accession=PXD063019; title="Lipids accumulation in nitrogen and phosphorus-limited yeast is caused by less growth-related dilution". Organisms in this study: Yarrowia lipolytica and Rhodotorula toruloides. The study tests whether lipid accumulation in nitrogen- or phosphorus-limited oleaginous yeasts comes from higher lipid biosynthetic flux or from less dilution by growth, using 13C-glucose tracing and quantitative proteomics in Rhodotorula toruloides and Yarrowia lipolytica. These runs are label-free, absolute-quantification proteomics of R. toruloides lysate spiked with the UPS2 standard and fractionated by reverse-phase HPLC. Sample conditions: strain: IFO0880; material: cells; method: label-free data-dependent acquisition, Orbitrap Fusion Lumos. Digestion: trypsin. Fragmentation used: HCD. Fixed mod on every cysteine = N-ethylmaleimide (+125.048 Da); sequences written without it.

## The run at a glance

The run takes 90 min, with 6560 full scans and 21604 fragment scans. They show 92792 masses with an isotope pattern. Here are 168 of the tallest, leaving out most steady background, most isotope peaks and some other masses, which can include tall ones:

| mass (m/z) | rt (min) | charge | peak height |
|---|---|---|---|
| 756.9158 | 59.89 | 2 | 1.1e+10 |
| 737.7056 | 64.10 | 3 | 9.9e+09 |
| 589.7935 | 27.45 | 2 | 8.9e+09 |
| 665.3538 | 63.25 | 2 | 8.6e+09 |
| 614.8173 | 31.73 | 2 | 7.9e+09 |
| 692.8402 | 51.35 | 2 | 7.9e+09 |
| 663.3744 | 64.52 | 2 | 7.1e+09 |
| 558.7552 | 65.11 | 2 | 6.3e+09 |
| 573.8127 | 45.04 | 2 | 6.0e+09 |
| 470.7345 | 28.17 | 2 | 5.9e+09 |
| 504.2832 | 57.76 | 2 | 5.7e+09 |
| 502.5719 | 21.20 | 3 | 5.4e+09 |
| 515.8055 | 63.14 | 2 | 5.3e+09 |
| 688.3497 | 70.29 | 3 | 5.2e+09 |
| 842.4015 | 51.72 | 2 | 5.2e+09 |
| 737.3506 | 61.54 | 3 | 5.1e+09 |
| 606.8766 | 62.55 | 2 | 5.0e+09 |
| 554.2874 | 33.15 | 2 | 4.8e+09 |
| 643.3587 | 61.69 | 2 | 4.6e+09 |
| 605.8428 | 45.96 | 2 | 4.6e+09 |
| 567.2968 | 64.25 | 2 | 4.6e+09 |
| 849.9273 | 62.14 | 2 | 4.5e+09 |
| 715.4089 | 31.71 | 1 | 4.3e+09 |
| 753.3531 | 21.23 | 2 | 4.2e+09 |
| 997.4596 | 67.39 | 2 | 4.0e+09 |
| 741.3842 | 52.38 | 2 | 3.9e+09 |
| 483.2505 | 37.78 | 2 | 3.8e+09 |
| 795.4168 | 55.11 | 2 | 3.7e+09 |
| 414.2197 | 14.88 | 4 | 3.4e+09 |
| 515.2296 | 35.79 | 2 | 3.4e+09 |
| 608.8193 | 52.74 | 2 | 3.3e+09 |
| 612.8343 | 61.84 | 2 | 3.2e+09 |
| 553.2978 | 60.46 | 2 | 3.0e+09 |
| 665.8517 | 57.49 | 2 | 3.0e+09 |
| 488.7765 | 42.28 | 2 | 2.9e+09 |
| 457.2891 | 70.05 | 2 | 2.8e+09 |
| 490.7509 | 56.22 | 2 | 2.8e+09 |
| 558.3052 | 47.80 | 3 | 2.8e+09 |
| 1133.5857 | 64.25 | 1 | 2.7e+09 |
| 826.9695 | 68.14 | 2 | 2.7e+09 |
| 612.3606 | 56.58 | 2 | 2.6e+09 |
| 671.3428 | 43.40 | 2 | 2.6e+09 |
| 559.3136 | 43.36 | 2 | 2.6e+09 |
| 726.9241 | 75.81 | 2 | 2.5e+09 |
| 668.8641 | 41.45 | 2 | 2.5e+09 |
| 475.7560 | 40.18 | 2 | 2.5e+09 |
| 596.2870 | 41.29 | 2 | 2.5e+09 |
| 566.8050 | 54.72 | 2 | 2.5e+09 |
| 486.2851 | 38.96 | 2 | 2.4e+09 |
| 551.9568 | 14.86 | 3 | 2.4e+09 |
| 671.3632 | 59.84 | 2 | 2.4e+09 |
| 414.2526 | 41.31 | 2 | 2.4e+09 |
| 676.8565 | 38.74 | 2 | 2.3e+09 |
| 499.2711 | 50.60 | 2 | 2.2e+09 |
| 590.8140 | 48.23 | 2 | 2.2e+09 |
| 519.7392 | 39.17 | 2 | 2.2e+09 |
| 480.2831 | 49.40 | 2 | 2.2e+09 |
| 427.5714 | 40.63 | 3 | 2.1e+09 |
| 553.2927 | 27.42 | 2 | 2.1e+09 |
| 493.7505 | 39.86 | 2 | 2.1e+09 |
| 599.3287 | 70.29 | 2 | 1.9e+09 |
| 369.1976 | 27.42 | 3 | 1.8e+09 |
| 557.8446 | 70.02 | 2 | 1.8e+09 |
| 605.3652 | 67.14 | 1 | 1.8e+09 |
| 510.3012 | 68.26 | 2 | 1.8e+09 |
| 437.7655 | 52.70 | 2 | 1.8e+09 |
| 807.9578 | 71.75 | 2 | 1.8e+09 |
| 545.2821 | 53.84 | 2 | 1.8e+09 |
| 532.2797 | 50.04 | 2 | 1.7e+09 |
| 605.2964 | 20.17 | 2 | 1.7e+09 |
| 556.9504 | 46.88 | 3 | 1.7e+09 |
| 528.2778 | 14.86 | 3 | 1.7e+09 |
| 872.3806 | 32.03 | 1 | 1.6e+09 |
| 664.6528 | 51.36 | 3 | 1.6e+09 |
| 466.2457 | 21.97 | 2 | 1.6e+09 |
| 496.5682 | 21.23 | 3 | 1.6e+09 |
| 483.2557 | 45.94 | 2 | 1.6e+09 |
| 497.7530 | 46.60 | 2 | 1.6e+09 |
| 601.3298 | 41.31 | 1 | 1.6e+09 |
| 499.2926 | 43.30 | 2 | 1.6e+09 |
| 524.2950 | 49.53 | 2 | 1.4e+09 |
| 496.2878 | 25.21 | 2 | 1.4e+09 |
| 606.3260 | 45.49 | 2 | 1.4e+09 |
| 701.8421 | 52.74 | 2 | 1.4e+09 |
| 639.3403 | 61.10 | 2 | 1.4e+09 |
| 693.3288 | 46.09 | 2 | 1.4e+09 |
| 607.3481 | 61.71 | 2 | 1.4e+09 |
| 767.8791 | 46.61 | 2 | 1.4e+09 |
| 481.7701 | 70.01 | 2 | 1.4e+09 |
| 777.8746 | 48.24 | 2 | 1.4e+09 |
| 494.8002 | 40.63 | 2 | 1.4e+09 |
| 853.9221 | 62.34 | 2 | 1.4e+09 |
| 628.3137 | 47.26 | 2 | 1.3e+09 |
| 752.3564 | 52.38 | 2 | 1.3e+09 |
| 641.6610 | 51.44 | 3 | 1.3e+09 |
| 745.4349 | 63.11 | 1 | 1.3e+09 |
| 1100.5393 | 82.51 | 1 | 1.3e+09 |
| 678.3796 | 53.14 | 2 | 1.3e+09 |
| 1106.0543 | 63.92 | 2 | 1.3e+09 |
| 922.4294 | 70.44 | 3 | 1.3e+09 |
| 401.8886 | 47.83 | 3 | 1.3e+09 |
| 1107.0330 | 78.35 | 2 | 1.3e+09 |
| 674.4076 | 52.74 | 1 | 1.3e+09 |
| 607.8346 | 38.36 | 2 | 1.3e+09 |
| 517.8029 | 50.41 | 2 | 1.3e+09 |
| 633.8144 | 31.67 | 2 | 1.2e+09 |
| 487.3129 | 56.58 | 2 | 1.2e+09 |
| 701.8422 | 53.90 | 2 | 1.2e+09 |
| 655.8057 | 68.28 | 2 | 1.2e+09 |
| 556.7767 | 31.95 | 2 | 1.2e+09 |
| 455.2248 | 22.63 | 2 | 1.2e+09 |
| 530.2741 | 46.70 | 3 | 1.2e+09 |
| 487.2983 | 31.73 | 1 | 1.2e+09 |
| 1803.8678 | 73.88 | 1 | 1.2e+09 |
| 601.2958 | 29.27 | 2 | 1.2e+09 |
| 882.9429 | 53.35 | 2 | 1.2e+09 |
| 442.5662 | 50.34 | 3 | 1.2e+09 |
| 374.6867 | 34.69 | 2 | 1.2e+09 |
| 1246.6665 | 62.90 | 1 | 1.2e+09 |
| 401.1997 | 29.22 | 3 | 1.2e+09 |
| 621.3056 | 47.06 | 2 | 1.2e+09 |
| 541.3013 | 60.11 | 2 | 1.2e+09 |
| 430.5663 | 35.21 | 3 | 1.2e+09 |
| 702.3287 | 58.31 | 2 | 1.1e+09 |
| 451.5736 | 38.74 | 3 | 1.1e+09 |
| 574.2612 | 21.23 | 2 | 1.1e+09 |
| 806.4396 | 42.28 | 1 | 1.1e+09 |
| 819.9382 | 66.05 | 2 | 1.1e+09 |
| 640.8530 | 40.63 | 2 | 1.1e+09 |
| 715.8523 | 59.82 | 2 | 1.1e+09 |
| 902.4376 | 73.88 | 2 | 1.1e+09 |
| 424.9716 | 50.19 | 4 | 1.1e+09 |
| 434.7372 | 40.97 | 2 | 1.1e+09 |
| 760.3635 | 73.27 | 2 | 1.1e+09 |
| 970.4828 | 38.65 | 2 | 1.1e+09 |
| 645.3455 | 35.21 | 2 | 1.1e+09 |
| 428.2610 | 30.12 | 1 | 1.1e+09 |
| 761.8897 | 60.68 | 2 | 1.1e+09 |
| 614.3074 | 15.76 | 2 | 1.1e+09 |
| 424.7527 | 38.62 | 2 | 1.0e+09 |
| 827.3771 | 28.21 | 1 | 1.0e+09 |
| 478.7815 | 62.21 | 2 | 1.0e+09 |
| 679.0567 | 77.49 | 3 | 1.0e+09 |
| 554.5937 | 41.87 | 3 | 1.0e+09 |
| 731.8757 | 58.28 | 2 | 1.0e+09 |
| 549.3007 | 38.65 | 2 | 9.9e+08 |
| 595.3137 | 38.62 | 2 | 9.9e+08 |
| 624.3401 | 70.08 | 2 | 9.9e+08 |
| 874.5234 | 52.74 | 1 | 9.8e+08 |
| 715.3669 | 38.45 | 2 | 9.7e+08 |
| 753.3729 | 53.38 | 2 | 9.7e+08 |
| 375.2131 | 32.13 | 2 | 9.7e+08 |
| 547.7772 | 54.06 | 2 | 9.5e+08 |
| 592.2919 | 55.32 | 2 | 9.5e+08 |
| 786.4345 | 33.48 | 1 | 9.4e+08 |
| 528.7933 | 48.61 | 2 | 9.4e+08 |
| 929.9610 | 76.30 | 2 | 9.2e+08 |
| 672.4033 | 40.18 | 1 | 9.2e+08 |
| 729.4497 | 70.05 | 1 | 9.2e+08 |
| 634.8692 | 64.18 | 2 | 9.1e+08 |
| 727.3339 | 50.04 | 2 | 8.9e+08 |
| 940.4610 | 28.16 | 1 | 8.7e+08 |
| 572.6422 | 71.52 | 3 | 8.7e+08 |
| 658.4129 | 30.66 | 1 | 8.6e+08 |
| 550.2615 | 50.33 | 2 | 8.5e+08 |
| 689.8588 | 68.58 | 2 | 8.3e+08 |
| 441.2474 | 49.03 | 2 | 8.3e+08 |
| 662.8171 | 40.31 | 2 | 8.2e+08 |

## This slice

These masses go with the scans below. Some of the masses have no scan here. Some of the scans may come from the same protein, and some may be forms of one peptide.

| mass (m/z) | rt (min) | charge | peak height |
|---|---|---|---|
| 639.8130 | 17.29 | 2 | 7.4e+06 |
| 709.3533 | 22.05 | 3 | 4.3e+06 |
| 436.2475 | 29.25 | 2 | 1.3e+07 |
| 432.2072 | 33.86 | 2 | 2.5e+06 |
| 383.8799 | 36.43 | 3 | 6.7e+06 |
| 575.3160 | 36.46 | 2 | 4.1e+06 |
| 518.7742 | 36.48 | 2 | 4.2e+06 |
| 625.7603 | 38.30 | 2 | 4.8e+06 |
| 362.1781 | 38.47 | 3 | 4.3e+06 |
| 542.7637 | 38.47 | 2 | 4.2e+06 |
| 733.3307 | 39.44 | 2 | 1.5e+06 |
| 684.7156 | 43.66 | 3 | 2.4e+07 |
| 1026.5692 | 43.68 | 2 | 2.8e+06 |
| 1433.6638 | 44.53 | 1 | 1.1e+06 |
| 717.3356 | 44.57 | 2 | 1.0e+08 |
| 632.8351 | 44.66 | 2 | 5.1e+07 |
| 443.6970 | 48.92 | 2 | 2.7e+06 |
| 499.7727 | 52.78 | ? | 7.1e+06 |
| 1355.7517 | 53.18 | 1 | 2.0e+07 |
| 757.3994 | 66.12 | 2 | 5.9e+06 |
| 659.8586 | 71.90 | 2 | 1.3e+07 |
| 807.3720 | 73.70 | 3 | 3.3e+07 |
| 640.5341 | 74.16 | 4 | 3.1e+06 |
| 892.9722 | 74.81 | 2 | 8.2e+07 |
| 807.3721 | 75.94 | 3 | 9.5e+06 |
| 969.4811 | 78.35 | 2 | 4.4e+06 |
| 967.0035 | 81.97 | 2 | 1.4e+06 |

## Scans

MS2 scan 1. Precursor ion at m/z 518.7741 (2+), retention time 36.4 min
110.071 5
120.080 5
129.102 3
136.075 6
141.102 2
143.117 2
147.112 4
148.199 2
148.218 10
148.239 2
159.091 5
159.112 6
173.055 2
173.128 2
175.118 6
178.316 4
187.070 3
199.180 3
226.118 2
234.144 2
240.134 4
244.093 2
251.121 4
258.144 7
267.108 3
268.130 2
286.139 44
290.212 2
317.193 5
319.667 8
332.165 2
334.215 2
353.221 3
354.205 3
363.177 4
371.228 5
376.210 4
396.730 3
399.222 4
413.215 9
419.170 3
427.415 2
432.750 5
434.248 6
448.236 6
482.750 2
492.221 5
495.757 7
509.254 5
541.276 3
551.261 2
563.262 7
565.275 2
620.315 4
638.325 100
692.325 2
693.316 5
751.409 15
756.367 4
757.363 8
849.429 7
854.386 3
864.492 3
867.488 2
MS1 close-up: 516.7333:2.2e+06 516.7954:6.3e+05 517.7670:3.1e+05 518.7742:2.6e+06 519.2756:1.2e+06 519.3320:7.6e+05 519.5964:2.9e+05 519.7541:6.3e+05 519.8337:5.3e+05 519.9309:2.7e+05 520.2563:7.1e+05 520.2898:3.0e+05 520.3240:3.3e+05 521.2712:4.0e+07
Best match: GDLLPQHEK
Assignment confidence: very strong, 99%
Other contenders: none
Protein: AAA protein C-terminal winged helix domain-containing protein (FGENESH: predicted gene_2.458, A0A0K3C976)
Interpreted peaks: 110.07: immonium H, 129.10: y1-H2O, 147.11: y1, 173.06: b2, 226.12: int PQ, 258.14: a3, 267.11: int HE, 268.13: b3-H2O, 286.14: b3, 319.67: y5 2+, 363.18: int PQH, 371.23: a4, 376.21: y6 2+, 399.22: b4, 413.22: y3, 432.75: y7 2+, 492.22: int PQHE, 541.28: y4, 620.32: y5-H2O, 638.33: y5, 751.41: y6, 864.49: y7

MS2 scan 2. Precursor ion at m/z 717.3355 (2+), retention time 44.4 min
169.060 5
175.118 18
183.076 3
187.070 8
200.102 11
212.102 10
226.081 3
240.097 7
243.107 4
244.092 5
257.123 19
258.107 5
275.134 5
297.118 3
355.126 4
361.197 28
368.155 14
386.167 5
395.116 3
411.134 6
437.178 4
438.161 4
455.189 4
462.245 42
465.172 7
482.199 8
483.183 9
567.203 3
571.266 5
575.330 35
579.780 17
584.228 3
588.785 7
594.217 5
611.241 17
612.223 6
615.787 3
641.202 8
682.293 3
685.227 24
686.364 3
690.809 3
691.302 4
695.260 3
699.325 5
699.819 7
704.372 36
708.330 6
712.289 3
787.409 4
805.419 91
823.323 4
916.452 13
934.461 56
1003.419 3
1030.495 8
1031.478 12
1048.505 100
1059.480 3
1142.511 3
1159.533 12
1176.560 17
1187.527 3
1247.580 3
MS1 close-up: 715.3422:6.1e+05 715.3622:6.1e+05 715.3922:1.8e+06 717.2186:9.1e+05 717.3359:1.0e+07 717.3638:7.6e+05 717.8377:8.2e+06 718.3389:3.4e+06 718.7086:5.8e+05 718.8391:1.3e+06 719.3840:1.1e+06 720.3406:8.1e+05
Best match: EGAQNETELTWR
Assignment confidence: very strong, 99%
Other contenders: none
Protein: BY PROTMAP: gi|342320632|gb|EGU12571.1| Endoplasmic reticulum Ca-transporting P-type ATPase [Rhodotorula glutinis ATCC 204091] (FGENESH: predicted gene_1.103, A0A0K3C6G6)
Interpreted peaks: 169.06: b2-H2O, 175.12: y1, 187.07: b2, 200.10: int AQ, 226.08: int NE-H2O, 240.10: b3-H2O, 243.11: int QN, 244.09: int NE, 257.12: int GAQ, 258.11: b3, 361.20: y2, 368.16: b4-H2O, 386.17: b4, 462.25: y3, 482.20: b5-H2O, 483.18: b5-NH3, 575.33: y4, 579.78: y9-H2O 2+, 588.79: y9 2+, 611.24: b6-H2O, 612.22: b6-NH3, 615.79: y10-NH3 2+, 686.36: y5-H2O, 704.37: y5, 708.33: parent-H2O 2+, 712.29: b7-H2O, 787.41: y6-H2O, 805.42: y6, 916.45: y7-H2O, 934.46: y7, 1030.50: y8-H2O, 1031.48: y8-NH3, 1048.51: y8, 1159.53: y9-NH3, 1176.56: y9

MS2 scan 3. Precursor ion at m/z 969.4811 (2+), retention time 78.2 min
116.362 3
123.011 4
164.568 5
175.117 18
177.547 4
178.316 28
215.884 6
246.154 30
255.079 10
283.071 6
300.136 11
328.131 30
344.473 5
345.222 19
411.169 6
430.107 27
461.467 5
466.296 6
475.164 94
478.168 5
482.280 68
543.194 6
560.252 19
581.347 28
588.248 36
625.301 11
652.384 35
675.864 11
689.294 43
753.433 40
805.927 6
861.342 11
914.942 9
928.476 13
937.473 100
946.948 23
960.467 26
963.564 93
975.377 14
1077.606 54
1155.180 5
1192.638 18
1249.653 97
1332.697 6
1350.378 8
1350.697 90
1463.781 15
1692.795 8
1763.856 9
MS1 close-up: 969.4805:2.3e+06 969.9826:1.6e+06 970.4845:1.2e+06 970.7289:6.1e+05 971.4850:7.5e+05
Best match: CVM[Oxidation]ITGDNPLTAVHVAR
Assignment confidence: very strong, 99%
Other contenders: none
Protein: BY PROTMAP: gi|342320632|gb|EGU12571.1| Endoplasmic reticulum Ca-transporting P-type ATPase [Rhodotorula glutinis ATCC 204091] (FGENESH: predicted gene_1.103, A0A0K3C6G6)
Interpreted peaks: 175.12: y1, 246.15: y2, 300.14: a2, 328.13: b2, 345.22: y3, 411.17: b3-CH4SO, 475.16: b3, 482.28: y4, 560.25: a4, 581.35: y5, 588.25: b4, 625.30: b5-CH4SO, 652.38: y6, 675.86: y13 2+, 689.29: b5, 753.43: y7, 861.34: b7, 937.47: parent-CH4SO 2+, 960.47: parent-H2O 2+, 963.56: y9, 975.38: b8, 1077.61: y10, 1192.64: y11, 1249.65: y12, 1332.70: y13-H2O, 1350.70: y13, 1463.78: y14, 1692.80: b15

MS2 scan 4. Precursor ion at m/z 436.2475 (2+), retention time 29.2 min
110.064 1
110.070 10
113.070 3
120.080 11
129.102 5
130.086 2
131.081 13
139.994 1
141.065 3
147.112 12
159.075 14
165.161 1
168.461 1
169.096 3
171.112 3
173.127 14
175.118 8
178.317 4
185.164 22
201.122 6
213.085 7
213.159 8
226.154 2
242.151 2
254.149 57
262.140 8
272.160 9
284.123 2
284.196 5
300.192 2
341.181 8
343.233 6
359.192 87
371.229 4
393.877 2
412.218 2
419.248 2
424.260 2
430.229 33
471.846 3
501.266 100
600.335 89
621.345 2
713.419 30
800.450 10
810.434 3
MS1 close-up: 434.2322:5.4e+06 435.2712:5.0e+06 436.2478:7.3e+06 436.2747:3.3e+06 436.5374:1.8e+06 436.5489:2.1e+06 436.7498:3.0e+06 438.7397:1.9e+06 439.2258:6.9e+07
Best match: ASLVAAPDK
Assignment confidence: very strong, 99%
Other contenders: none
Protein: G-patch domain-containing protein (FGENESH: predicted gene_1.672, A0A0K3CCE3)
Interpreted peaks: 129.10: y1-H2O, 130.09: y1-NH3, 131.08: a2, 141.07: b2-H2O, 147.11: y1, 159.08: b2, 169.10: int AP, 171.11: int VA, 173.13: int SL-CO, 185.16: int LV-CO, 201.12: int SL, 213.09: int PD, 213.16: int LV, 242.15: int VAA, 254.15: b3-H2O, 262.14: y2, 272.16: b3, 284.12: int APD, 284.20: int LVA, 300.19: int SLV, 341.18: y3-H2O, 343.23: a4, 359.19: y3, 371.23: b4, 412.22: y4-H2O, 430.23: y4, 501.27: y5, 600.34: y6, 713.42: y7, 800.45: y8

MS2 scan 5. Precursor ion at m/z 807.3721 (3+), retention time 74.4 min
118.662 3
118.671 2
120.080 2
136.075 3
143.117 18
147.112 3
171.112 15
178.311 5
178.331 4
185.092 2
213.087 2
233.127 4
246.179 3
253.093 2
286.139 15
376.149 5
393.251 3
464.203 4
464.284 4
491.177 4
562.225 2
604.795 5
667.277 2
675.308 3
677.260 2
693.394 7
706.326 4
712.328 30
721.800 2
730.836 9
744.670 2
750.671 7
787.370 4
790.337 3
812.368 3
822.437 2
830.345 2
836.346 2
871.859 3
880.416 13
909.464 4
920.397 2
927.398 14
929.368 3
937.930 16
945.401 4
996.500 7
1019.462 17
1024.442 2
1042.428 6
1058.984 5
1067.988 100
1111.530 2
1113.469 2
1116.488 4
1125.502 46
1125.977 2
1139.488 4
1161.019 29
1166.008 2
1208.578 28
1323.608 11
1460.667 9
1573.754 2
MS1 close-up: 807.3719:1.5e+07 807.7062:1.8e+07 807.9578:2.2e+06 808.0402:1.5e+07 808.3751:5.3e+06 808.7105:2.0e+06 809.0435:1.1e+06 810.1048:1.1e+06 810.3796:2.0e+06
Best match: VADPYDWLHDPDSSETQAFVK
Assignment confidence: very strong, 99%
Other contenders: none
Protein: Prolyl endopeptidase (AAT19DRAFT_14232, A0A2T0AB22)
Interpreted peaks: 120.08: immonium F, 136.08: immonium Y, 143.12: a2, 147.11: y1, 171.11: b2, 185.09: int DP-CO, 213.09: int DP, 246.18: y2, 253.09: int HD, 286.14: b3, 376.15: int DPY, 393.25: y3, 464.28: y4, 491.18: int DPYD, 562.23: int PYDW, 604.80: y11 2+, 675.31: int PYDWL, 693.39: y6, 712.33: y18 3+, 730.84: y13 2+, 750.67: y19 3+, 787.37: y14 2+, 812.37: int PYDWLH, 822.44: y7, 880.42: y15 2+, 909.46: y8, 937.93: y16 2+, 996.50: y9, 1019.46: y17 2+, 1058.98: y18-H2O 2+, 1067.99: y18 2+, 1111.53: y10, 1116.49: y19-H2O 2+, 1125.50: y19 2+, 1161.02: y20 2+, 1208.58: y11, 1323.61: y12, 1460.67: y13, 1573.75: y14

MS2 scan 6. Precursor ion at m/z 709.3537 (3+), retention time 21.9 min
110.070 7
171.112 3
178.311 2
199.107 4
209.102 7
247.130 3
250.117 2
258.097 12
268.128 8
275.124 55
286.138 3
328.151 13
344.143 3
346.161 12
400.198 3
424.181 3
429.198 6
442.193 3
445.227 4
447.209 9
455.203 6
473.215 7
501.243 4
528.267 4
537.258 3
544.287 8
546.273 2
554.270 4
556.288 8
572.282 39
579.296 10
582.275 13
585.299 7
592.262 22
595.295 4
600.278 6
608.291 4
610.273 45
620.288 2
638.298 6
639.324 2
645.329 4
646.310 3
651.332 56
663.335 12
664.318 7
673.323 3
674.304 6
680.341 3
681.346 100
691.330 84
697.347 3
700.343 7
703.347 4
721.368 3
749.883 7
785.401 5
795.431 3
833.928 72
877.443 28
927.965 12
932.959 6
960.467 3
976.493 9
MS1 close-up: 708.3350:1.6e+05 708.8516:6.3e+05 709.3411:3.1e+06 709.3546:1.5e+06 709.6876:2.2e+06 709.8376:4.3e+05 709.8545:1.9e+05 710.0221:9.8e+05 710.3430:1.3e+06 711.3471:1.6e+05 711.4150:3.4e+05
Best match: SSPTSPAGSTSSGARPPSQPAAK
Assignment confidence: strong, 90%
Other contenders: none
Protein: BY PROTMAP: gi|472586391|gb|EMS23919.1| bud emergence protein 1 [Rhodosporidium toruloides NP11] gi|647397521|emb|CDR40593.1| RHTO0S05e05248g1_1 [Rhodosporidium toruloides] (FGENESH: predicted gene_6.327, A0A0K3CCR1)
Interpreted peaks: 268.13: int SPT-H2O, 286.14: int SPT, 442.19: b5-H2O, 651.33: y21 3+, 680.34: y22 3+, 703.35: parent-H2O 3+, 721.37: y15 2+, 749.88: y16 2+, 785.40: y17 2+, 795.43: y8, 833.93: y18 2+, 877.44: y19 2+, 927.97: y20 2+, 976.49: y21 2+

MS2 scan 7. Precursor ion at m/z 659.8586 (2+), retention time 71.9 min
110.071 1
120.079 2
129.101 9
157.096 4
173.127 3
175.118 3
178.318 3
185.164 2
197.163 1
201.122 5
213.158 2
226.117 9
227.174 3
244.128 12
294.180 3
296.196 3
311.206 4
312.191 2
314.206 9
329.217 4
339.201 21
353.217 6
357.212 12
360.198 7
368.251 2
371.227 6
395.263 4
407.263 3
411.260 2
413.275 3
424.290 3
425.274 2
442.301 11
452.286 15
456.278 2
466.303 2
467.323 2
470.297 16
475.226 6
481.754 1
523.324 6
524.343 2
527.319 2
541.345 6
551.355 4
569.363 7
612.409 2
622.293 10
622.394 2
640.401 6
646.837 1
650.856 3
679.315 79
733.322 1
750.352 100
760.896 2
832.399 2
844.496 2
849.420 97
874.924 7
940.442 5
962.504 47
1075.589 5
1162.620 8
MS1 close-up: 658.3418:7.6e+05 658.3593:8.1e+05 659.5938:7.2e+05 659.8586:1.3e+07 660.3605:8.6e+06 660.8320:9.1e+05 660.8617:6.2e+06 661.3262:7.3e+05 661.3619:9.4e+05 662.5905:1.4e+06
Best match: GVSLLVAGFDNAR
Assignment confidence: very strong, 99%
Other contenders: none
Protein: Proteasome subunit alpha type (Rt10032_c05g2280, A0A511KD17)
Interpreted peaks: 120.08: immonium F, 129.10: a2, 157.10: b2, 173.13: int SL-CO, 175.12: y1, 185.16: int LV-CO, 201.12: int SL, 213.16: int LV, 226.12: b3-H2O, 227.17: int LL, 244.13: b3, 296.20: int SLL-H2O, 314.21: int SLL, 329.22: a4, 339.20: b4-H2O, 357.21: b4, 360.20: y3, 413.28: int VSLL, 442.30: a5, 452.29: b5-H2O, 470.30: b5, 475.23: y4, 481.75: y9 2+, 551.36: b6-H2O, 569.36: b6, 612.41: a7, 622.29: y5, 622.39: b7-H2O, 640.40: b7, 650.86: parent-H2O 2+, 679.32: y6, 733.32: y7-NH3, 750.35: y7, 832.40: y8-NH3, 844.50: b9, 849.42: y8, 962.50: y9, 1075.59: y10, 1162.62: y11

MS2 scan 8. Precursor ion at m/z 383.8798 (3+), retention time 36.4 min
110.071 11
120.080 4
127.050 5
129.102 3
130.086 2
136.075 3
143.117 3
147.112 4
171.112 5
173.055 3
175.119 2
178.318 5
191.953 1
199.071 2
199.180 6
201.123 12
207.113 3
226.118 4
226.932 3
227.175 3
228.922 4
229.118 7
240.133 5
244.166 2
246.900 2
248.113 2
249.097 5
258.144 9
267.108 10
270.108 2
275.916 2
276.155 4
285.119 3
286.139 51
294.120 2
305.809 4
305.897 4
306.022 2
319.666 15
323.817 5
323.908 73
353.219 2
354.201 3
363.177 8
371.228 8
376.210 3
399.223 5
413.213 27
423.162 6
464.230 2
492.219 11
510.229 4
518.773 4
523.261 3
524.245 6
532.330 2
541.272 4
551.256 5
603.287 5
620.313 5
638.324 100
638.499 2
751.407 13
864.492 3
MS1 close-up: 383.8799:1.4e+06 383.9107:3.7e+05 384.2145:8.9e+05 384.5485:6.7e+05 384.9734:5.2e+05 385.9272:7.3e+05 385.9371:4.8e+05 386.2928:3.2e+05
Compared with scan 1, the neutral mass is about 113.08 Da heavier. Shared peaks include that scan's y1, y3, y4, y5, y5 2+, y6, y6 2+ and y7. Moved by the same mass: scan 1's b2 to 286.14 (b3 here), b3 to 399.22 (b4 here).
Best match: IGDLLPQHEK
Assignment confidence: very strong, 99%
Other contenders: none
Protein: AAA protein C-terminal winged helix domain-containing protein (FGENESH: predicted gene_2.458, A0A0K3C976)
Interpreted peaks: 110.07: immonium H, 129.10: y1-H2O, 130.09: y1-NH3, 143.12: a2, 147.11: y1, 171.11: b2, 173.06: int GD, 199.18: int LL-CO, 201.12: int DL-CO, 207.11: y3 2+, 226.12: int PQ, 227.18: int LL, 229.12: int DL, 249.10: int HE-H2O, 258.14: a3, 267.11: int HE, 276.16: y2, 286.14: b3, 319.67: y5 2+, 363.18: int PQH, 371.23: a4, 376.21: y6 2+, 399.22: b4, 413.21: y3, 492.22: int PQHE, 518.77: y9 2+, 523.26: y4-H2O, 524.25: y4-NH3, 541.27: y4, 620.31: y5-H2O, 638.32: y5, 751.41: y6, 864.49: y7

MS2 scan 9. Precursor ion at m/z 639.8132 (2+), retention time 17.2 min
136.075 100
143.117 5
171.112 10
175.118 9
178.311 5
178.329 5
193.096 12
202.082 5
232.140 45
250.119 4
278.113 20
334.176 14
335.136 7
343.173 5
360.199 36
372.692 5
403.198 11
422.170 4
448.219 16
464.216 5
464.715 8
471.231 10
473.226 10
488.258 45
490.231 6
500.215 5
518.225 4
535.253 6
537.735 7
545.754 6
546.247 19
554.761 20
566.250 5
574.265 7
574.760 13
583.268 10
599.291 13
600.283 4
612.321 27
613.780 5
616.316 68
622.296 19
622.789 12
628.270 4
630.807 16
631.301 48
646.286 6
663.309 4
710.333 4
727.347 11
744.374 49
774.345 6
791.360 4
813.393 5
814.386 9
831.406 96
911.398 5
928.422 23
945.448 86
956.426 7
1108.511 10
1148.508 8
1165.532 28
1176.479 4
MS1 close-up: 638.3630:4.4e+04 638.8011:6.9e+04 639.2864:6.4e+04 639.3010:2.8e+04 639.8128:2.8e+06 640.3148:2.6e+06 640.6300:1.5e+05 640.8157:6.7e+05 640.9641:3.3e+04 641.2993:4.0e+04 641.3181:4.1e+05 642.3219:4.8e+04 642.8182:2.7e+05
Best match: LGYNSQQQQGR
Assignment confidence: very strong, 99%
Other contenders: none
Protein: Golgi apparatus membrane protein TVP38 (FGENESH: predicted gene_3.446, A0A0K3C8S1)
Interpreted peaks: 136.08: immonium Y, 143.12: a2, 171.11: b2, 175.12: y1, 202.08: int NS, 232.14: y2, 250.12: int YN-CO, 278.11: int YN, 334.18: b3, 335.14: int GYN, 343.17: y3-NH3, 360.20: y3, 372.69: y6 2+, 422.17: int GYNS, 448.22: b4, 464.22: y8-H2O 2+, 464.72: y8-NH3 2+, 471.23: y4-NH3, 473.23: y8 2+, 488.26: y4, 518.23: b5-NH3, 535.25: b5, 545.75: y9-H2O 2+, 546.25: y9-NH3 2+, 554.76: y9 2+, 574.27: y10-H2O 2+, 574.76: y10-NH3 2+, 583.27: y10 2+, 599.29: y5-NH3, 616.32: y5, 630.81: parent-H2O 2+, 631.30: parent-NH3 2+, 646.29: b6-NH3, 663.31: b6, 727.35: y6-NH3, 744.37: y6, 774.35: b7-NH3, 791.36: b7, 813.39: y7-H2O, 814.39: y7-NH3, 831.41: y7, 928.42: y8-NH3, 945.45: y8, 1108.51: y9, 1148.51: y10-NH3, 1165.53: y10

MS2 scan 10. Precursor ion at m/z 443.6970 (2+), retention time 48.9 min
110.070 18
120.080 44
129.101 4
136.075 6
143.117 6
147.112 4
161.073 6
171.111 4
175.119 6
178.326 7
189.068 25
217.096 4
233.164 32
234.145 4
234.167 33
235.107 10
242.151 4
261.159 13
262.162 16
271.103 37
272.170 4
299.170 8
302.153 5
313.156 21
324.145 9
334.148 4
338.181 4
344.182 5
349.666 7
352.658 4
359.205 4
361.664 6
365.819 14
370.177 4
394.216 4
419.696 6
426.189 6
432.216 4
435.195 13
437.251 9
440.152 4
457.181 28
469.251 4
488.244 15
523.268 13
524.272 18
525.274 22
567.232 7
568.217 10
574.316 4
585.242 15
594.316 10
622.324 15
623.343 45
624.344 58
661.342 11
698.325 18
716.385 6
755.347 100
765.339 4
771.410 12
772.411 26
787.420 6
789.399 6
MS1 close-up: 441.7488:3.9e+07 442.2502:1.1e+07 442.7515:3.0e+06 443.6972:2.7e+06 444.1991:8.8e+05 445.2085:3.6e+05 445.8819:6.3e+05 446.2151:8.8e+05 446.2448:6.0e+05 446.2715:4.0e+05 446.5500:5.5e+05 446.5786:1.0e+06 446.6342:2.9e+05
Best match: MGLQWHD
Assignment confidence: very strong, 98%
Other contenders: none
Protein: Prolyl endopeptidase (AAT19DRAFT_14232, A0A2T0AB22)
Interpreted peaks: 110.07: immonium H, 161.07: a2, 189.07: b2, 271.10: y2, 299.17: int GLQ, 302.15: b3, 349.67: y5 2+, 457.18: y3, 567.23: y4-H2O, 568.22: y4-NH3, 585.24: y4, 698.33: y5, 755.35: y6

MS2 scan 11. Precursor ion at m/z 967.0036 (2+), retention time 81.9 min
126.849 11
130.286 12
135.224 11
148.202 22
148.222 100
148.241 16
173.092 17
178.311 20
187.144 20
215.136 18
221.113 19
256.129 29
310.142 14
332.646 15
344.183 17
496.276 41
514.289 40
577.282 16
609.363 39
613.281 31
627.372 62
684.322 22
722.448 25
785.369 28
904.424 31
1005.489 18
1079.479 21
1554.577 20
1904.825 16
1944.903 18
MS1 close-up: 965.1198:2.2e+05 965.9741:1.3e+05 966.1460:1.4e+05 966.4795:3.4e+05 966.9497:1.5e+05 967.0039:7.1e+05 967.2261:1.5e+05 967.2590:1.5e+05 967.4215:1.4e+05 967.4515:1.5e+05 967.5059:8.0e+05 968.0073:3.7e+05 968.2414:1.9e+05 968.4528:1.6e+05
Best match: TIELGIISTTPTEEGVATT
Assignment confidence: strong, 90%
Other contenders: none
Protein: Proteasome subunit alpha type (Rt10032_c05g2280, A0A511KD17)
Interpreted peaks: 173.09: int AT, 187.14: a2, 215.14: b2, 221.11: y2, 344.18: b3, 496.28: b5-H2O, 514.29: b5, 577.28: y6, 609.36: b6-H2O, 613.28: int PTEEGV, 627.37: b6, 722.45: b7-H2O, 904.42: y9, 1005.49: y10

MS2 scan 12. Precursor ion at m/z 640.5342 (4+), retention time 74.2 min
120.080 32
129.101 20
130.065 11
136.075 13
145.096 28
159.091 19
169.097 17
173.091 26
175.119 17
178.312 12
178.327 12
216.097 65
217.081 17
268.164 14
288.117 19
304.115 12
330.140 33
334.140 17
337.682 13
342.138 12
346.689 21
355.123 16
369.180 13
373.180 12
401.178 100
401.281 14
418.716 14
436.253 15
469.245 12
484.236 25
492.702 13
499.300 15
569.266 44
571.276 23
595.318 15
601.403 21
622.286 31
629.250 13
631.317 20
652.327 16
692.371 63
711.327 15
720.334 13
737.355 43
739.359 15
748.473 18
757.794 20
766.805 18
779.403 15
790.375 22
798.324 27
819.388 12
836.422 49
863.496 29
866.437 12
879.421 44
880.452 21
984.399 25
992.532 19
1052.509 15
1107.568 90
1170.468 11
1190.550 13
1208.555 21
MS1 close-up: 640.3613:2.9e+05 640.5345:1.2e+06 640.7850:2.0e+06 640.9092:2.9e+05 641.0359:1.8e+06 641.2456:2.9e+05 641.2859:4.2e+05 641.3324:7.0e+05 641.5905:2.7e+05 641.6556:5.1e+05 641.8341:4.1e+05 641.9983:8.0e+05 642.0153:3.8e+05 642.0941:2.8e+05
Best match: REHDEMWWSMSGFTSPGTVYR
Assignment confidence: very strong, 99%
Other contenders: none
Protein: Prolyl endopeptidase (AAT19DRAFT_14232, A0A2T0AB22)
Interpreted peaks: 120.08: immonium F, 136.08: immonium Y, 159.09: immonium W, 175.12: y1, 334.14: b5 2+, 337.68: y6-H2O 2+, 346.69: y6 2+, 492.70: b7 2+, 595.32: y5, 692.37: y6, 757.79: b12-H2O 2+, 766.81: b12 2+, 779.40: y7, 798.32: b6, 880.45: y8, 984.40: b7, 1170.47: b8

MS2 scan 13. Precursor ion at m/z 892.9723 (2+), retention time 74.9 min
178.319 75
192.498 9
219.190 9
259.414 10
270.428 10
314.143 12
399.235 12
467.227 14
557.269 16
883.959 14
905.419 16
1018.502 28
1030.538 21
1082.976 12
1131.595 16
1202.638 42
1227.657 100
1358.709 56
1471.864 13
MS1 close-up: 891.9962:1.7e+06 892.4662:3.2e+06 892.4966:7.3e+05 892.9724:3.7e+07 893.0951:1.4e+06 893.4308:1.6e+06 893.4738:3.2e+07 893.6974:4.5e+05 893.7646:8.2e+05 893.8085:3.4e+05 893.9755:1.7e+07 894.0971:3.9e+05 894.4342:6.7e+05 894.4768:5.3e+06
Best match: QANIGVALLNGTEEDLK
Assignment confidence: strong, 90%
Other contenders: none
Protein: BY PROTMAP: gi|342320632|gb|EGU12571.1| Endoplasmic reticulum Ca-transporting P-type ATPase [Rhodotorula glutinis ATCC 204091] (FGENESH: predicted gene_1.103, A0A0K3C6G6)
Interpreted peaks: 314.14: b3, 467.23: b5-NH3, 883.96: parent-H2O 2+, 905.42: y8, 1018.50: y9, 1131.60: y10, 1202.64: y11, 1358.71: y13

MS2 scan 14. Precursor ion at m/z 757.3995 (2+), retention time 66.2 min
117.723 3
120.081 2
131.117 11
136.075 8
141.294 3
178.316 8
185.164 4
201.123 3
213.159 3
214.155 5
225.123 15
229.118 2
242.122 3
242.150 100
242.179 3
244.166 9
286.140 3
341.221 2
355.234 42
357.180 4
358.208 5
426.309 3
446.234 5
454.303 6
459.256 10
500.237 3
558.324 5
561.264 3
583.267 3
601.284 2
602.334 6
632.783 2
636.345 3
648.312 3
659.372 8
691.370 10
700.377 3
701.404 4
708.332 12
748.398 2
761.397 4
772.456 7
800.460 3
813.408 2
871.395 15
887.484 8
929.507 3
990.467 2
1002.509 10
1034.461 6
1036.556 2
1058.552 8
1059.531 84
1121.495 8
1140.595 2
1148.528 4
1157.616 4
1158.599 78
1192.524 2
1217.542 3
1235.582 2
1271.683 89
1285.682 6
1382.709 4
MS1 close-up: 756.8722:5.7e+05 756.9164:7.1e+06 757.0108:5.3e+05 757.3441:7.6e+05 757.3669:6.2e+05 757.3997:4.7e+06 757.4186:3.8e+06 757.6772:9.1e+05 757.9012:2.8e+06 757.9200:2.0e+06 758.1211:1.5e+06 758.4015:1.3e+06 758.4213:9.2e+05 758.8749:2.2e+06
Best match: VEGAVEEVVGPMGLK
Assignment confidence: strong, 90%
Other contenders: none
Protein: Microbody peroxisome biogenesis protein peroxin 3 (FGENESH: predicted gene_17.16, A0A0K3CRI0)
Interpreted peaks: 201.12: a2, 229.12: b2, 286.14: b3, 357.18: b4, 602.33: y6, 701.40: y7, 748.40: parent-H2O 2+, 800.46: y8, 813.41: b8, 929.51: y9, 1058.55: y10, 1140.60: y11-NH3, 1157.62: y11, 1285.68: y13
Probably mixed in: IQIVGDDLTVTNPK, 2+, precursor 756.92. Ions: 242.15: b2, 244.17: y2, 355.23: b3, 358.21: y3, 454.30: b4, 459.26: y4, 558.32: y5, 659.37: y6, 772.46: y7, 887.48: y8, 1002.51: y9, 1059.53: y10, 1158.60: y11, 1271.68: y12

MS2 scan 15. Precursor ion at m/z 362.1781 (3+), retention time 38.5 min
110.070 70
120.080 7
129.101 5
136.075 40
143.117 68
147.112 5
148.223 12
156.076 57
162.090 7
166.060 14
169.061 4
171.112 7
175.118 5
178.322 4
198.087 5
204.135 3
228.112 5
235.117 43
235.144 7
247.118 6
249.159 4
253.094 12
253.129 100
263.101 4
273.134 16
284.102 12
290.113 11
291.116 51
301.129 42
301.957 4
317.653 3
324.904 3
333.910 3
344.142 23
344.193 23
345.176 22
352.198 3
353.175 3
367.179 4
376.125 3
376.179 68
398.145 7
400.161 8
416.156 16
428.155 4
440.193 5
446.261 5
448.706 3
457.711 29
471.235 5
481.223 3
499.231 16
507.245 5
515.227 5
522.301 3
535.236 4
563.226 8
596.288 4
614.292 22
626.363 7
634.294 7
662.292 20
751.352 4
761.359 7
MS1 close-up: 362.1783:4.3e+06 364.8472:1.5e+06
Best match: AVYHDFVPH
Assignment confidence: very strong, 99%
Other contenders: none
Protein: BY PROTMAP: gi|472587415|gb|EMS24914.1| zinc-binding oxidoreductase CipB [Rhodosporidium toruloides NP11] gi|647401347|emb|CDR47521.1| RHTO0S14e04742g1_1 [Rhodosporidium toruloides] (FGENESH: predicted gene_2.692, A0A0K3CAJ3)
Interpreted peaks: 110.07: immonium H, 120.08: immonium F, 136.08: immonium Y, 143.12: a2, 156.08: y1, 171.11: b2, 235.12: y2-H2O, 253.09: int HD, 253.13: y2, 263.10: int DF, 273.13: int YH-CO, 301.13: int YH, 352.20: y3, 376.18: y6 2+, 400.16: int HDF, 416.16: int YHD, 448.71: y7-H2O 2+, 457.71: y7 2+, 471.24: b4, 499.23: int HDFV, 507.25: y8 2+, 515.23: int VYHD, 563.23: int YHDF, 596.29: y5-H2O, 614.29: y5, 751.35: y6

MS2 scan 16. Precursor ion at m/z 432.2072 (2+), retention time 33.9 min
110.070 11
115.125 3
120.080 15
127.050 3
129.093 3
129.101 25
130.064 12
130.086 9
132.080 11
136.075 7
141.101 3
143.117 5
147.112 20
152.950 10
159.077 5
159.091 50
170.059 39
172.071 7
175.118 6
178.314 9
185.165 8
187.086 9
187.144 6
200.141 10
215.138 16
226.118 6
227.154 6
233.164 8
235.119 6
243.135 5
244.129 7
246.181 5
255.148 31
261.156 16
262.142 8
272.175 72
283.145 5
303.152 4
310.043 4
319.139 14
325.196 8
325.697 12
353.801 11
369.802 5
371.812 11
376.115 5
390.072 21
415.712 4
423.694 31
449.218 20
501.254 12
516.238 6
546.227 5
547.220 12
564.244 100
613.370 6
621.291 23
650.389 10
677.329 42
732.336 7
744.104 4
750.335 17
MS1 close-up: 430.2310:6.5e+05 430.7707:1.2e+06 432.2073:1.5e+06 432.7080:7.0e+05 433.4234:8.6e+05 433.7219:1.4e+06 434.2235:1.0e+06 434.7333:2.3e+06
Best match: WIDGMNK
Assignment confidence: very strong, 98%
Other contenders: none
Protein: BY PROTMAP: gi|342320632|gb|EGU12571.1| Endoplasmic reticulum Ca-transporting P-type ATPase [Rhodotorula glutinis ATCC 204091] (FGENESH: predicted gene_1.103, A0A0K3C6G6)
Interpreted peaks: 129.10: y1-H2O, 130.09: y1-NH3, 147.11: y1, 159.09: immonium W, 244.13: y2-NH3, 261.16: y2, 272.18: a2, 423.69: parent-NH3 2+, 449.22: y4, 547.22: y5-NH3, 564.24: y5, 677.33: y6

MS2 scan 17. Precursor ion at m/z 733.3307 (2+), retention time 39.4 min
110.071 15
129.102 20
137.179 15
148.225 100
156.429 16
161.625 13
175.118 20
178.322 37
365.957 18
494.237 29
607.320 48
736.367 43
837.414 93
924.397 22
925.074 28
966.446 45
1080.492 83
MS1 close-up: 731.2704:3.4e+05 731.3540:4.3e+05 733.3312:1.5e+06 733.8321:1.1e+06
Relative to scan 2, the neutral mass is about 31.99 Da heavier. The peaks in common include scan 2's y1. Shifted by that mass: that scan's y3 to 494.24, y4 to 607.32, y5 to 736.37, y6 to 837.41, y7 to 966.45.
Best match: EGAQNETELTW[Dioxidation]R
Assignment confidence: strong, 85%
Other contenders: none
Protein: BY PROTMAP: gi|342320632|gb|EGU12571.1| Endoplasmic reticulum Ca-transporting P-type ATPase [Rhodotorula glutinis ATCC 204091] (FGENESH: predicted gene_1.103, A0A0K3C6G6)
Interpreted peaks: 175.12: y1, 494.24: y3, 607.32: y4, 736.37: y5, 837.41: y6, 966.45: y7, 1080.49: y8

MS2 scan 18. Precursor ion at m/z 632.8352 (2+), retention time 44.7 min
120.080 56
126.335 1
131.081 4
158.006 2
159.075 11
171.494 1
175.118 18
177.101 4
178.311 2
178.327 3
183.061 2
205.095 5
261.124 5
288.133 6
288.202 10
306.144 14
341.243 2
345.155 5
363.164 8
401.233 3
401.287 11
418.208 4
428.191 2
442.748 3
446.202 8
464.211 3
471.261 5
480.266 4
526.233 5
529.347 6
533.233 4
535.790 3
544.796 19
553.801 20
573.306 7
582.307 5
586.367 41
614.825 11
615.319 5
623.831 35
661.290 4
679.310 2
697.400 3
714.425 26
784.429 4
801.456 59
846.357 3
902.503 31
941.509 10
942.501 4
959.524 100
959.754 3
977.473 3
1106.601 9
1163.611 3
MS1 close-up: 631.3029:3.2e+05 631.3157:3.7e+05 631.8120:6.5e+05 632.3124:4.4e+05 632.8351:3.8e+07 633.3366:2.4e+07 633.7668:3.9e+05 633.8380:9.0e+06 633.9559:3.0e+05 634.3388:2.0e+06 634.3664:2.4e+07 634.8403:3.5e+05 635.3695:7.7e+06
Best match: TGFGTSQGQLIR
Assignment confidence: very strong, 99%
Other contenders: none
Protein: BY PROTMAP: gi|342320632|gb|EGU12571.1| Endoplasmic reticulum Ca-transporting P-type ATPase [Rhodotorula glutinis ATCC 204091] (FGENESH: predicted gene_1.103, A0A0K3C6G6)
Interpreted peaks: 120.08: immonium F, 131.08: a2, 159.08: b2, 175.12: y1, 177.10: int GF-CO, 205.10: int GF, 288.13: b3-H2O, 288.20: y2, 306.14: b3, 345.16: b4-H2O, 363.16: b4, 401.23: y7 2+, 401.29: y3, 442.75: y8-H2O 2+, 446.20: b5-H2O, 464.21: b5, 471.26: y9-H2O 2+, 480.27: y9 2+, 529.35: y4, 533.23: b6-H2O, 544.80: y10-H2O 2+, 553.80: y10 2+, 573.31: y11-H2O 2+, 582.31: y11 2+, 586.37: y5, 623.83: parent-H2O 2+, 661.29: b7-H2O, 679.31: b7, 697.40: y6-NH3, 714.43: y6, 784.43: y7-NH3, 801.46: y7, 846.36: b9-H2O, 902.50: y8, 941.51: y9-H2O, 942.50: y9-NH3, 959.52: y9, 977.47: b10, 1106.60: y10, 1163.61: y11

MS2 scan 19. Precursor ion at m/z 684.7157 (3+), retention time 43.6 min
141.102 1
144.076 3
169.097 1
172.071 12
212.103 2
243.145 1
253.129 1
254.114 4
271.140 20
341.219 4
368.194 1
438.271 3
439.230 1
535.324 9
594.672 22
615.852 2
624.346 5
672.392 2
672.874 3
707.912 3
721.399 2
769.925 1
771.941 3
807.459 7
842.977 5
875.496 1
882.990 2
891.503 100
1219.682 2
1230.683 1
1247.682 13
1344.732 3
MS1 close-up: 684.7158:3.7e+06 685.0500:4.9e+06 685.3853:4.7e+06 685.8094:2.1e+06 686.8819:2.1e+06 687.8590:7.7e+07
Best match: NGVPAAQALAQRPTAAPPPPK
Assignment confidence: very strong, 99%
Other contenders: none
Protein: BY PROTMAP: gi|472586391|gb|EMS23919.1| bud emergence protein 1 [Rhodosporidium toruloides NP11] gi|647397521|emb|CDR40593.1| RHTO0S05e05248g1_1 [Rhodosporidium toruloides] (FGENESH: predicted gene_6.327, A0A0K3CCR1)
Interpreted peaks: 141.10: int PA-CO, 144.08: a2, 169.10: int PA, 172.07: b2, 243.15: a3, 253.13: b3-H2O, 254.11: b3-NH3, 271.14: b3, 341.22: y3, 368.19: b4, 438.27: y4, 439.23: b5, 535.32: y5, 594.67: y18 3+, 615.85: y12 2+, 672.39: y13 2+, 707.91: y14 2+, 771.94: y15 2+, 807.46: y16 2+, 842.98: y17 2+, 875.50: y9, 882.99: y18-NH3 2+, 891.50: y18 2+

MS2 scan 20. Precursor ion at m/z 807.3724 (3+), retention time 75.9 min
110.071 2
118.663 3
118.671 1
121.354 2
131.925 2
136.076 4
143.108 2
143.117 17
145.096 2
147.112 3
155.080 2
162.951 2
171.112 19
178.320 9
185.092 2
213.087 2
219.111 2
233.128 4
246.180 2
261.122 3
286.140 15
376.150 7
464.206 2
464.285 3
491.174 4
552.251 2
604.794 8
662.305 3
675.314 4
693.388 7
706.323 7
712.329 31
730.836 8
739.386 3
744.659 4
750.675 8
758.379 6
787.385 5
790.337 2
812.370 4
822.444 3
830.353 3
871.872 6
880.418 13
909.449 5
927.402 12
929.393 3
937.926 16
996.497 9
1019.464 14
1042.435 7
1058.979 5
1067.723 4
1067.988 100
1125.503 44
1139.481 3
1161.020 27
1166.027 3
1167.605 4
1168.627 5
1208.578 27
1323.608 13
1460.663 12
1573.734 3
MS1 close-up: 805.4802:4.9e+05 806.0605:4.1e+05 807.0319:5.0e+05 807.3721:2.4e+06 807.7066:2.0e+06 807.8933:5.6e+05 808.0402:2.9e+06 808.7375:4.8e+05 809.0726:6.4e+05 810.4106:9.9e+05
The same precursor as scan 5. The peaks in common include scan 5's y15 2+, y16 2+, y17 2+, y18 2+, y18 3+, y19 2+, y19 3+ and y20 2+.
Best match: VADPYDWLHDPDSSETQAFVK
Assignment confidence: very strong, 99%
Other contenders: none
Protein: Prolyl endopeptidase (AAT19DRAFT_14232, A0A2T0AB22)
Interpreted peaks: 110.07: immonium H, 136.08: immonium Y, 143.12: a2, 147.11: y1, 171.11: b2, 185.09: int DP-CO, 213.09: int DP, 219.11: int AF, 233.13: int PY-CO, 246.18: y2, 261.12: int PY, 286.14: b3, 376.15: int DPY, 464.29: y4, 491.17: int DPYD, 604.79: y11 2+, 662.31: y12 2+, 675.31: int PYDWL, 693.39: y6, 712.33: y18 3+, 730.84: y13 2+, 750.68: y19 3+, 787.39: y14 2+, 812.37: int PYDWLH, 822.44: y7, 880.42: y15 2+, 937.93: y16 2+, 996.50: y9, 1019.46: y17 2+, 1058.98: y18-H2O 2+, 1067.99: y18 2+, 1125.50: y19 2+, 1161.02: y20 2+, 1208.58: y11, 1323.61: y12, 1460.66: y13, 1573.73: y14

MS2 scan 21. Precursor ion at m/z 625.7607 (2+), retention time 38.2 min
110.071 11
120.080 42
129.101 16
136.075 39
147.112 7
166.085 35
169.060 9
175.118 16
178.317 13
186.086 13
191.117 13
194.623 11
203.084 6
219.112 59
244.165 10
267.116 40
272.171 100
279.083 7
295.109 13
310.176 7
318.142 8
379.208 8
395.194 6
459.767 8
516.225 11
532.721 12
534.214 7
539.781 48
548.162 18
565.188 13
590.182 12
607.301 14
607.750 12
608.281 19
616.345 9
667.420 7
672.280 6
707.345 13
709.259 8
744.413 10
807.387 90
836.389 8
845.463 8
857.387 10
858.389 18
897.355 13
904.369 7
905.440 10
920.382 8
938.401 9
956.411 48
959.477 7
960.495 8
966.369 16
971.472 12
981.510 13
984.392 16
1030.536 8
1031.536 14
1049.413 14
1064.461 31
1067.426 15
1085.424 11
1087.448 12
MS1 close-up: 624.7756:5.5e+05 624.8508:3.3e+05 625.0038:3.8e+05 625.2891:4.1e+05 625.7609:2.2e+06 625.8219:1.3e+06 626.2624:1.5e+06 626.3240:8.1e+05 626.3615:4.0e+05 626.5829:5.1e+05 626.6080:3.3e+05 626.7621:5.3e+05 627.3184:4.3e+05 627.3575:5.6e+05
Best match: YMYNHSTSTF
Assignment confidence: very strong, 99%
Other contenders: none
Protein: BY PROTMAP: gi|342320632|gb|EGU12571.1| Endoplasmic reticulum Ca-transporting P-type ATPase [Rhodotorula glutinis ATCC 204091] (FGENESH: predicted gene_1.103, A0A0K3C6G6)
Interpreted peaks: 110.07: immonium H, 120.08: immonium F, 136.08: immonium Y, 166.09: y1, 267.12: a2, 295.11: b2, 534.21: b9-H2O 2+, 897.36: b7, 938.40: y8-H2O, 956.41: y8, 966.37: b8-H2O, 984.39: b8, 1067.43: b9-H2O, 1085.42: b9, 1087.45: y9

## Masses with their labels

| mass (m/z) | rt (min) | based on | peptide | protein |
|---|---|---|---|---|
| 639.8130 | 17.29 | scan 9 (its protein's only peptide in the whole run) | LGYNSQQQQGR | Golgi apparatus membrane protein TVP38 (A0A0K3C8S1) (rests on one peptide) |
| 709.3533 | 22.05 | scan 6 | SSPTSPAGSTSSGARPPSQPAAK | BY PROTMAP: gi|472586391|gb|EMS23919.1| bud emergence protein 1 [Rhodosporidium toruloides NP11] gi|647397521|emb|CDR40593.1| RHTO0S05e05248g1_1 [Rhodosporidium toruloides] (A0A0K3CCR1) |
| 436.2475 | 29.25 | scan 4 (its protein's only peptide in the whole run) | ASLVAAPDK | G-patch domain-containing protein (A0A0K3CCE3) (rests on one peptide) |
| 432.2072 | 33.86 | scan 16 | WIDGMNK | BY PROTMAP: gi|342320632|gb|EGU12571.1| Endoplasmic reticulum Ca-transporting P-type ATPase [Rhodotorula glutinis ATCC 204091] (A0A0K3C6G6) |
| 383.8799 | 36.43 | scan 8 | IGDLLPQHEK | AAA protein C-terminal winged helix domain-containing protein (A0A0K3C976) |
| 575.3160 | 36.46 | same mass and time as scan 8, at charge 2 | IGDLLPQHEK | AAA protein C-terminal winged helix domain-containing protein (A0A0K3C976) |
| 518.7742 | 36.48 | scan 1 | GDLLPQHEK | AAA protein C-terminal winged helix domain-containing protein (A0A0K3C976) |
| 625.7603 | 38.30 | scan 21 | YMYNHSTSTF | BY PROTMAP: gi|342320632|gb|EGU12571.1| Endoplasmic reticulum Ca-transporting P-type ATPase [Rhodotorula glutinis ATCC 204091] (A0A0K3C6G6) |
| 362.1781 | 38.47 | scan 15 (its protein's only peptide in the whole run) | AVYHDFVPH | BY PROTMAP: gi|472587415|gb|EMS24914.1| zinc-binding oxidoreductase CipB [Rhodosporidium toruloides NP11] gi|647401347|emb|CDR47521.1| RHTO0S14e04742g1_1 [Rhodosporidium toruloides] (A0A0K3CAJ3) (rests on one peptide) |
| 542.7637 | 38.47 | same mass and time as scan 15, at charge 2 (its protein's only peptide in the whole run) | AVYHDFVPH | BY PROTMAP: gi|472587415|gb|EMS24914.1| zinc-binding oxidoreductase CipB [Rhodosporidium toruloides NP11] gi|647401347|emb|CDR47521.1| RHTO0S14e04742g1_1 [Rhodosporidium toruloides] (A0A0K3CAJ3) (rests on one peptide) |
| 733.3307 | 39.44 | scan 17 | EGAQNETELTW[Dioxidation]R | BY PROTMAP: gi|342320632|gb|EGU12571.1| Endoplasmic reticulum Ca-transporting P-type ATPase [Rhodotorula glutinis ATCC 204091] (A0A0K3C6G6) |
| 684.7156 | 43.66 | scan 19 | NGVPAAQALAQRPTAAPPPPK | BY PROTMAP: gi|472586391|gb|EMS23919.1| bud emergence protein 1 [Rhodosporidium toruloides NP11] gi|647397521|emb|CDR40593.1| RHTO0S05e05248g1_1 [Rhodosporidium toruloides] (A0A0K3CCR1) |
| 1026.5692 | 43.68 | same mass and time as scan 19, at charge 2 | NGVPAAQALAQRPTAAPPPPK | BY PROTMAP: gi|472586391|gb|EMS23919.1| bud emergence protein 1 [Rhodosporidium toruloides NP11] gi|647397521|emb|CDR40593.1| RHTO0S05e05248g1_1 [Rhodosporidium toruloides] (A0A0K3CCR1) |
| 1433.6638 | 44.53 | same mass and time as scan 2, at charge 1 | EGAQNETELTWR | BY PROTMAP: gi|342320632|gb|EGU12571.1| Endoplasmic reticulum Ca-transporting P-type ATPase [Rhodotorula glutinis ATCC 204091] (A0A0K3C6G6) |
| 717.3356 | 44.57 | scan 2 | EGAQNETELTWR | BY PROTMAP: gi|342320632|gb|EGU12571.1| Endoplasmic reticulum Ca-transporting P-type ATPase [Rhodotorula glutinis ATCC 204091] (A0A0K3C6G6) |
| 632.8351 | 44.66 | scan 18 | TGFGTSQGQLIR | BY PROTMAP: gi|342320632|gb|EGU12571.1| Endoplasmic reticulum Ca-transporting P-type ATPase [Rhodotorula glutinis ATCC 204091] (A0A0K3C6G6) |
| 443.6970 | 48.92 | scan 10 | MGLQWHD | Prolyl endopeptidase (A0A2T0AB22) |
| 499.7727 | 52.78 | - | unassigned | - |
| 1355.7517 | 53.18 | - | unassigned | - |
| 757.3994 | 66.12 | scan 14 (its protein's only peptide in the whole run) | VEGAVEEVVGPMGLK | Microbody peroxisome biogenesis protein peroxin 3 (A0A0K3CRI0) (rests on one peptide) |
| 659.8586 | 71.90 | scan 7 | GVSLLVAGFDNAR | Proteasome subunit alpha type (A0A511KD17) |
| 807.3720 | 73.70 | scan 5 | VADPYDWLHDPDSSETQAFVK | Prolyl endopeptidase (A0A2T0AB22) |
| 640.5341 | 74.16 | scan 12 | REHDEMWWSMSGFTSPGTVYR | Prolyl endopeptidase (A0A2T0AB22) |
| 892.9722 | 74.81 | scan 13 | QANIGVALLNGTEEDLK | BY PROTMAP: gi|342320632|gb|EGU12571.1| Endoplasmic reticulum Ca-transporting P-type ATPase [Rhodotorula glutinis ATCC 204091] (A0A0K3C6G6) |
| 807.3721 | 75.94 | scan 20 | VADPYDWLHDPDSSETQAFVK | Prolyl endopeptidase (A0A2T0AB22) |
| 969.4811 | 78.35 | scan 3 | CVM[Oxidation]ITGDNPLTAVHVAR | BY PROTMAP: gi|342320632|gb|EGU12571.1| Endoplasmic reticulum Ca-transporting P-type ATPase [Rhodotorula glutinis ATCC 204091] (A0A0K3C6G6) |
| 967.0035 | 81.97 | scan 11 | TIELGIISTTPTEEGVATT | Proteasome subunit alpha type (A0A511KD17) |

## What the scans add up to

- Scans 1 and 8: 2 peptides of AAA protein C-terminal winged helix domain-containing protein (FGENESH: predicted gene_2.458, A0A0K3C976). These scans cover residues 562-571 of its 599 residues.
- Scans 2, 3, 13, 16, 17, 18 and 21: 6 peptides of BY PROTMAP: gi|342320632|gb|EGU12571.1| Endoplasmic reticulum Ca-transporting P-type ATPase [Rhodotorula glutinis ATCC 204091] (FGENESH: predicted gene_1.103, A0A0K3C6G6). These scans cover residues 208-217, 446-457, 725-731, 776-792, 808-819 and 909-925 of its 1978 residues.
- Scans 5, 10, 12 and 20: 3 peptides of Prolyl endopeptidase (AAT19DRAFT_14232, A0A2T0AB22). These scans cover residues 81-101, 475-495 and 790-796 of its 796 residues.
- Scans 6 and 19: 2 peptides of BY PROTMAP: gi|472586391|gb|EMS23919.1| bud emergence protein 1 [Rhodosporidium toruloides NP11] gi|647397521|emb|CDR40593.1| RHTO0S05e05248g1_1 [Rhodosporidium toruloides] (FGENESH: predicted gene_6.327, A0A0K3CCR1). These scans cover residues 24-44 and 168-190 of its 703 residues.
- Scans 7 and 11: 2 peptides of Proteasome subunit alpha type (Rt10032_c05g2280, A0A511KD17). These scans cover residues 135-147 and 212-230 of its 256 residues.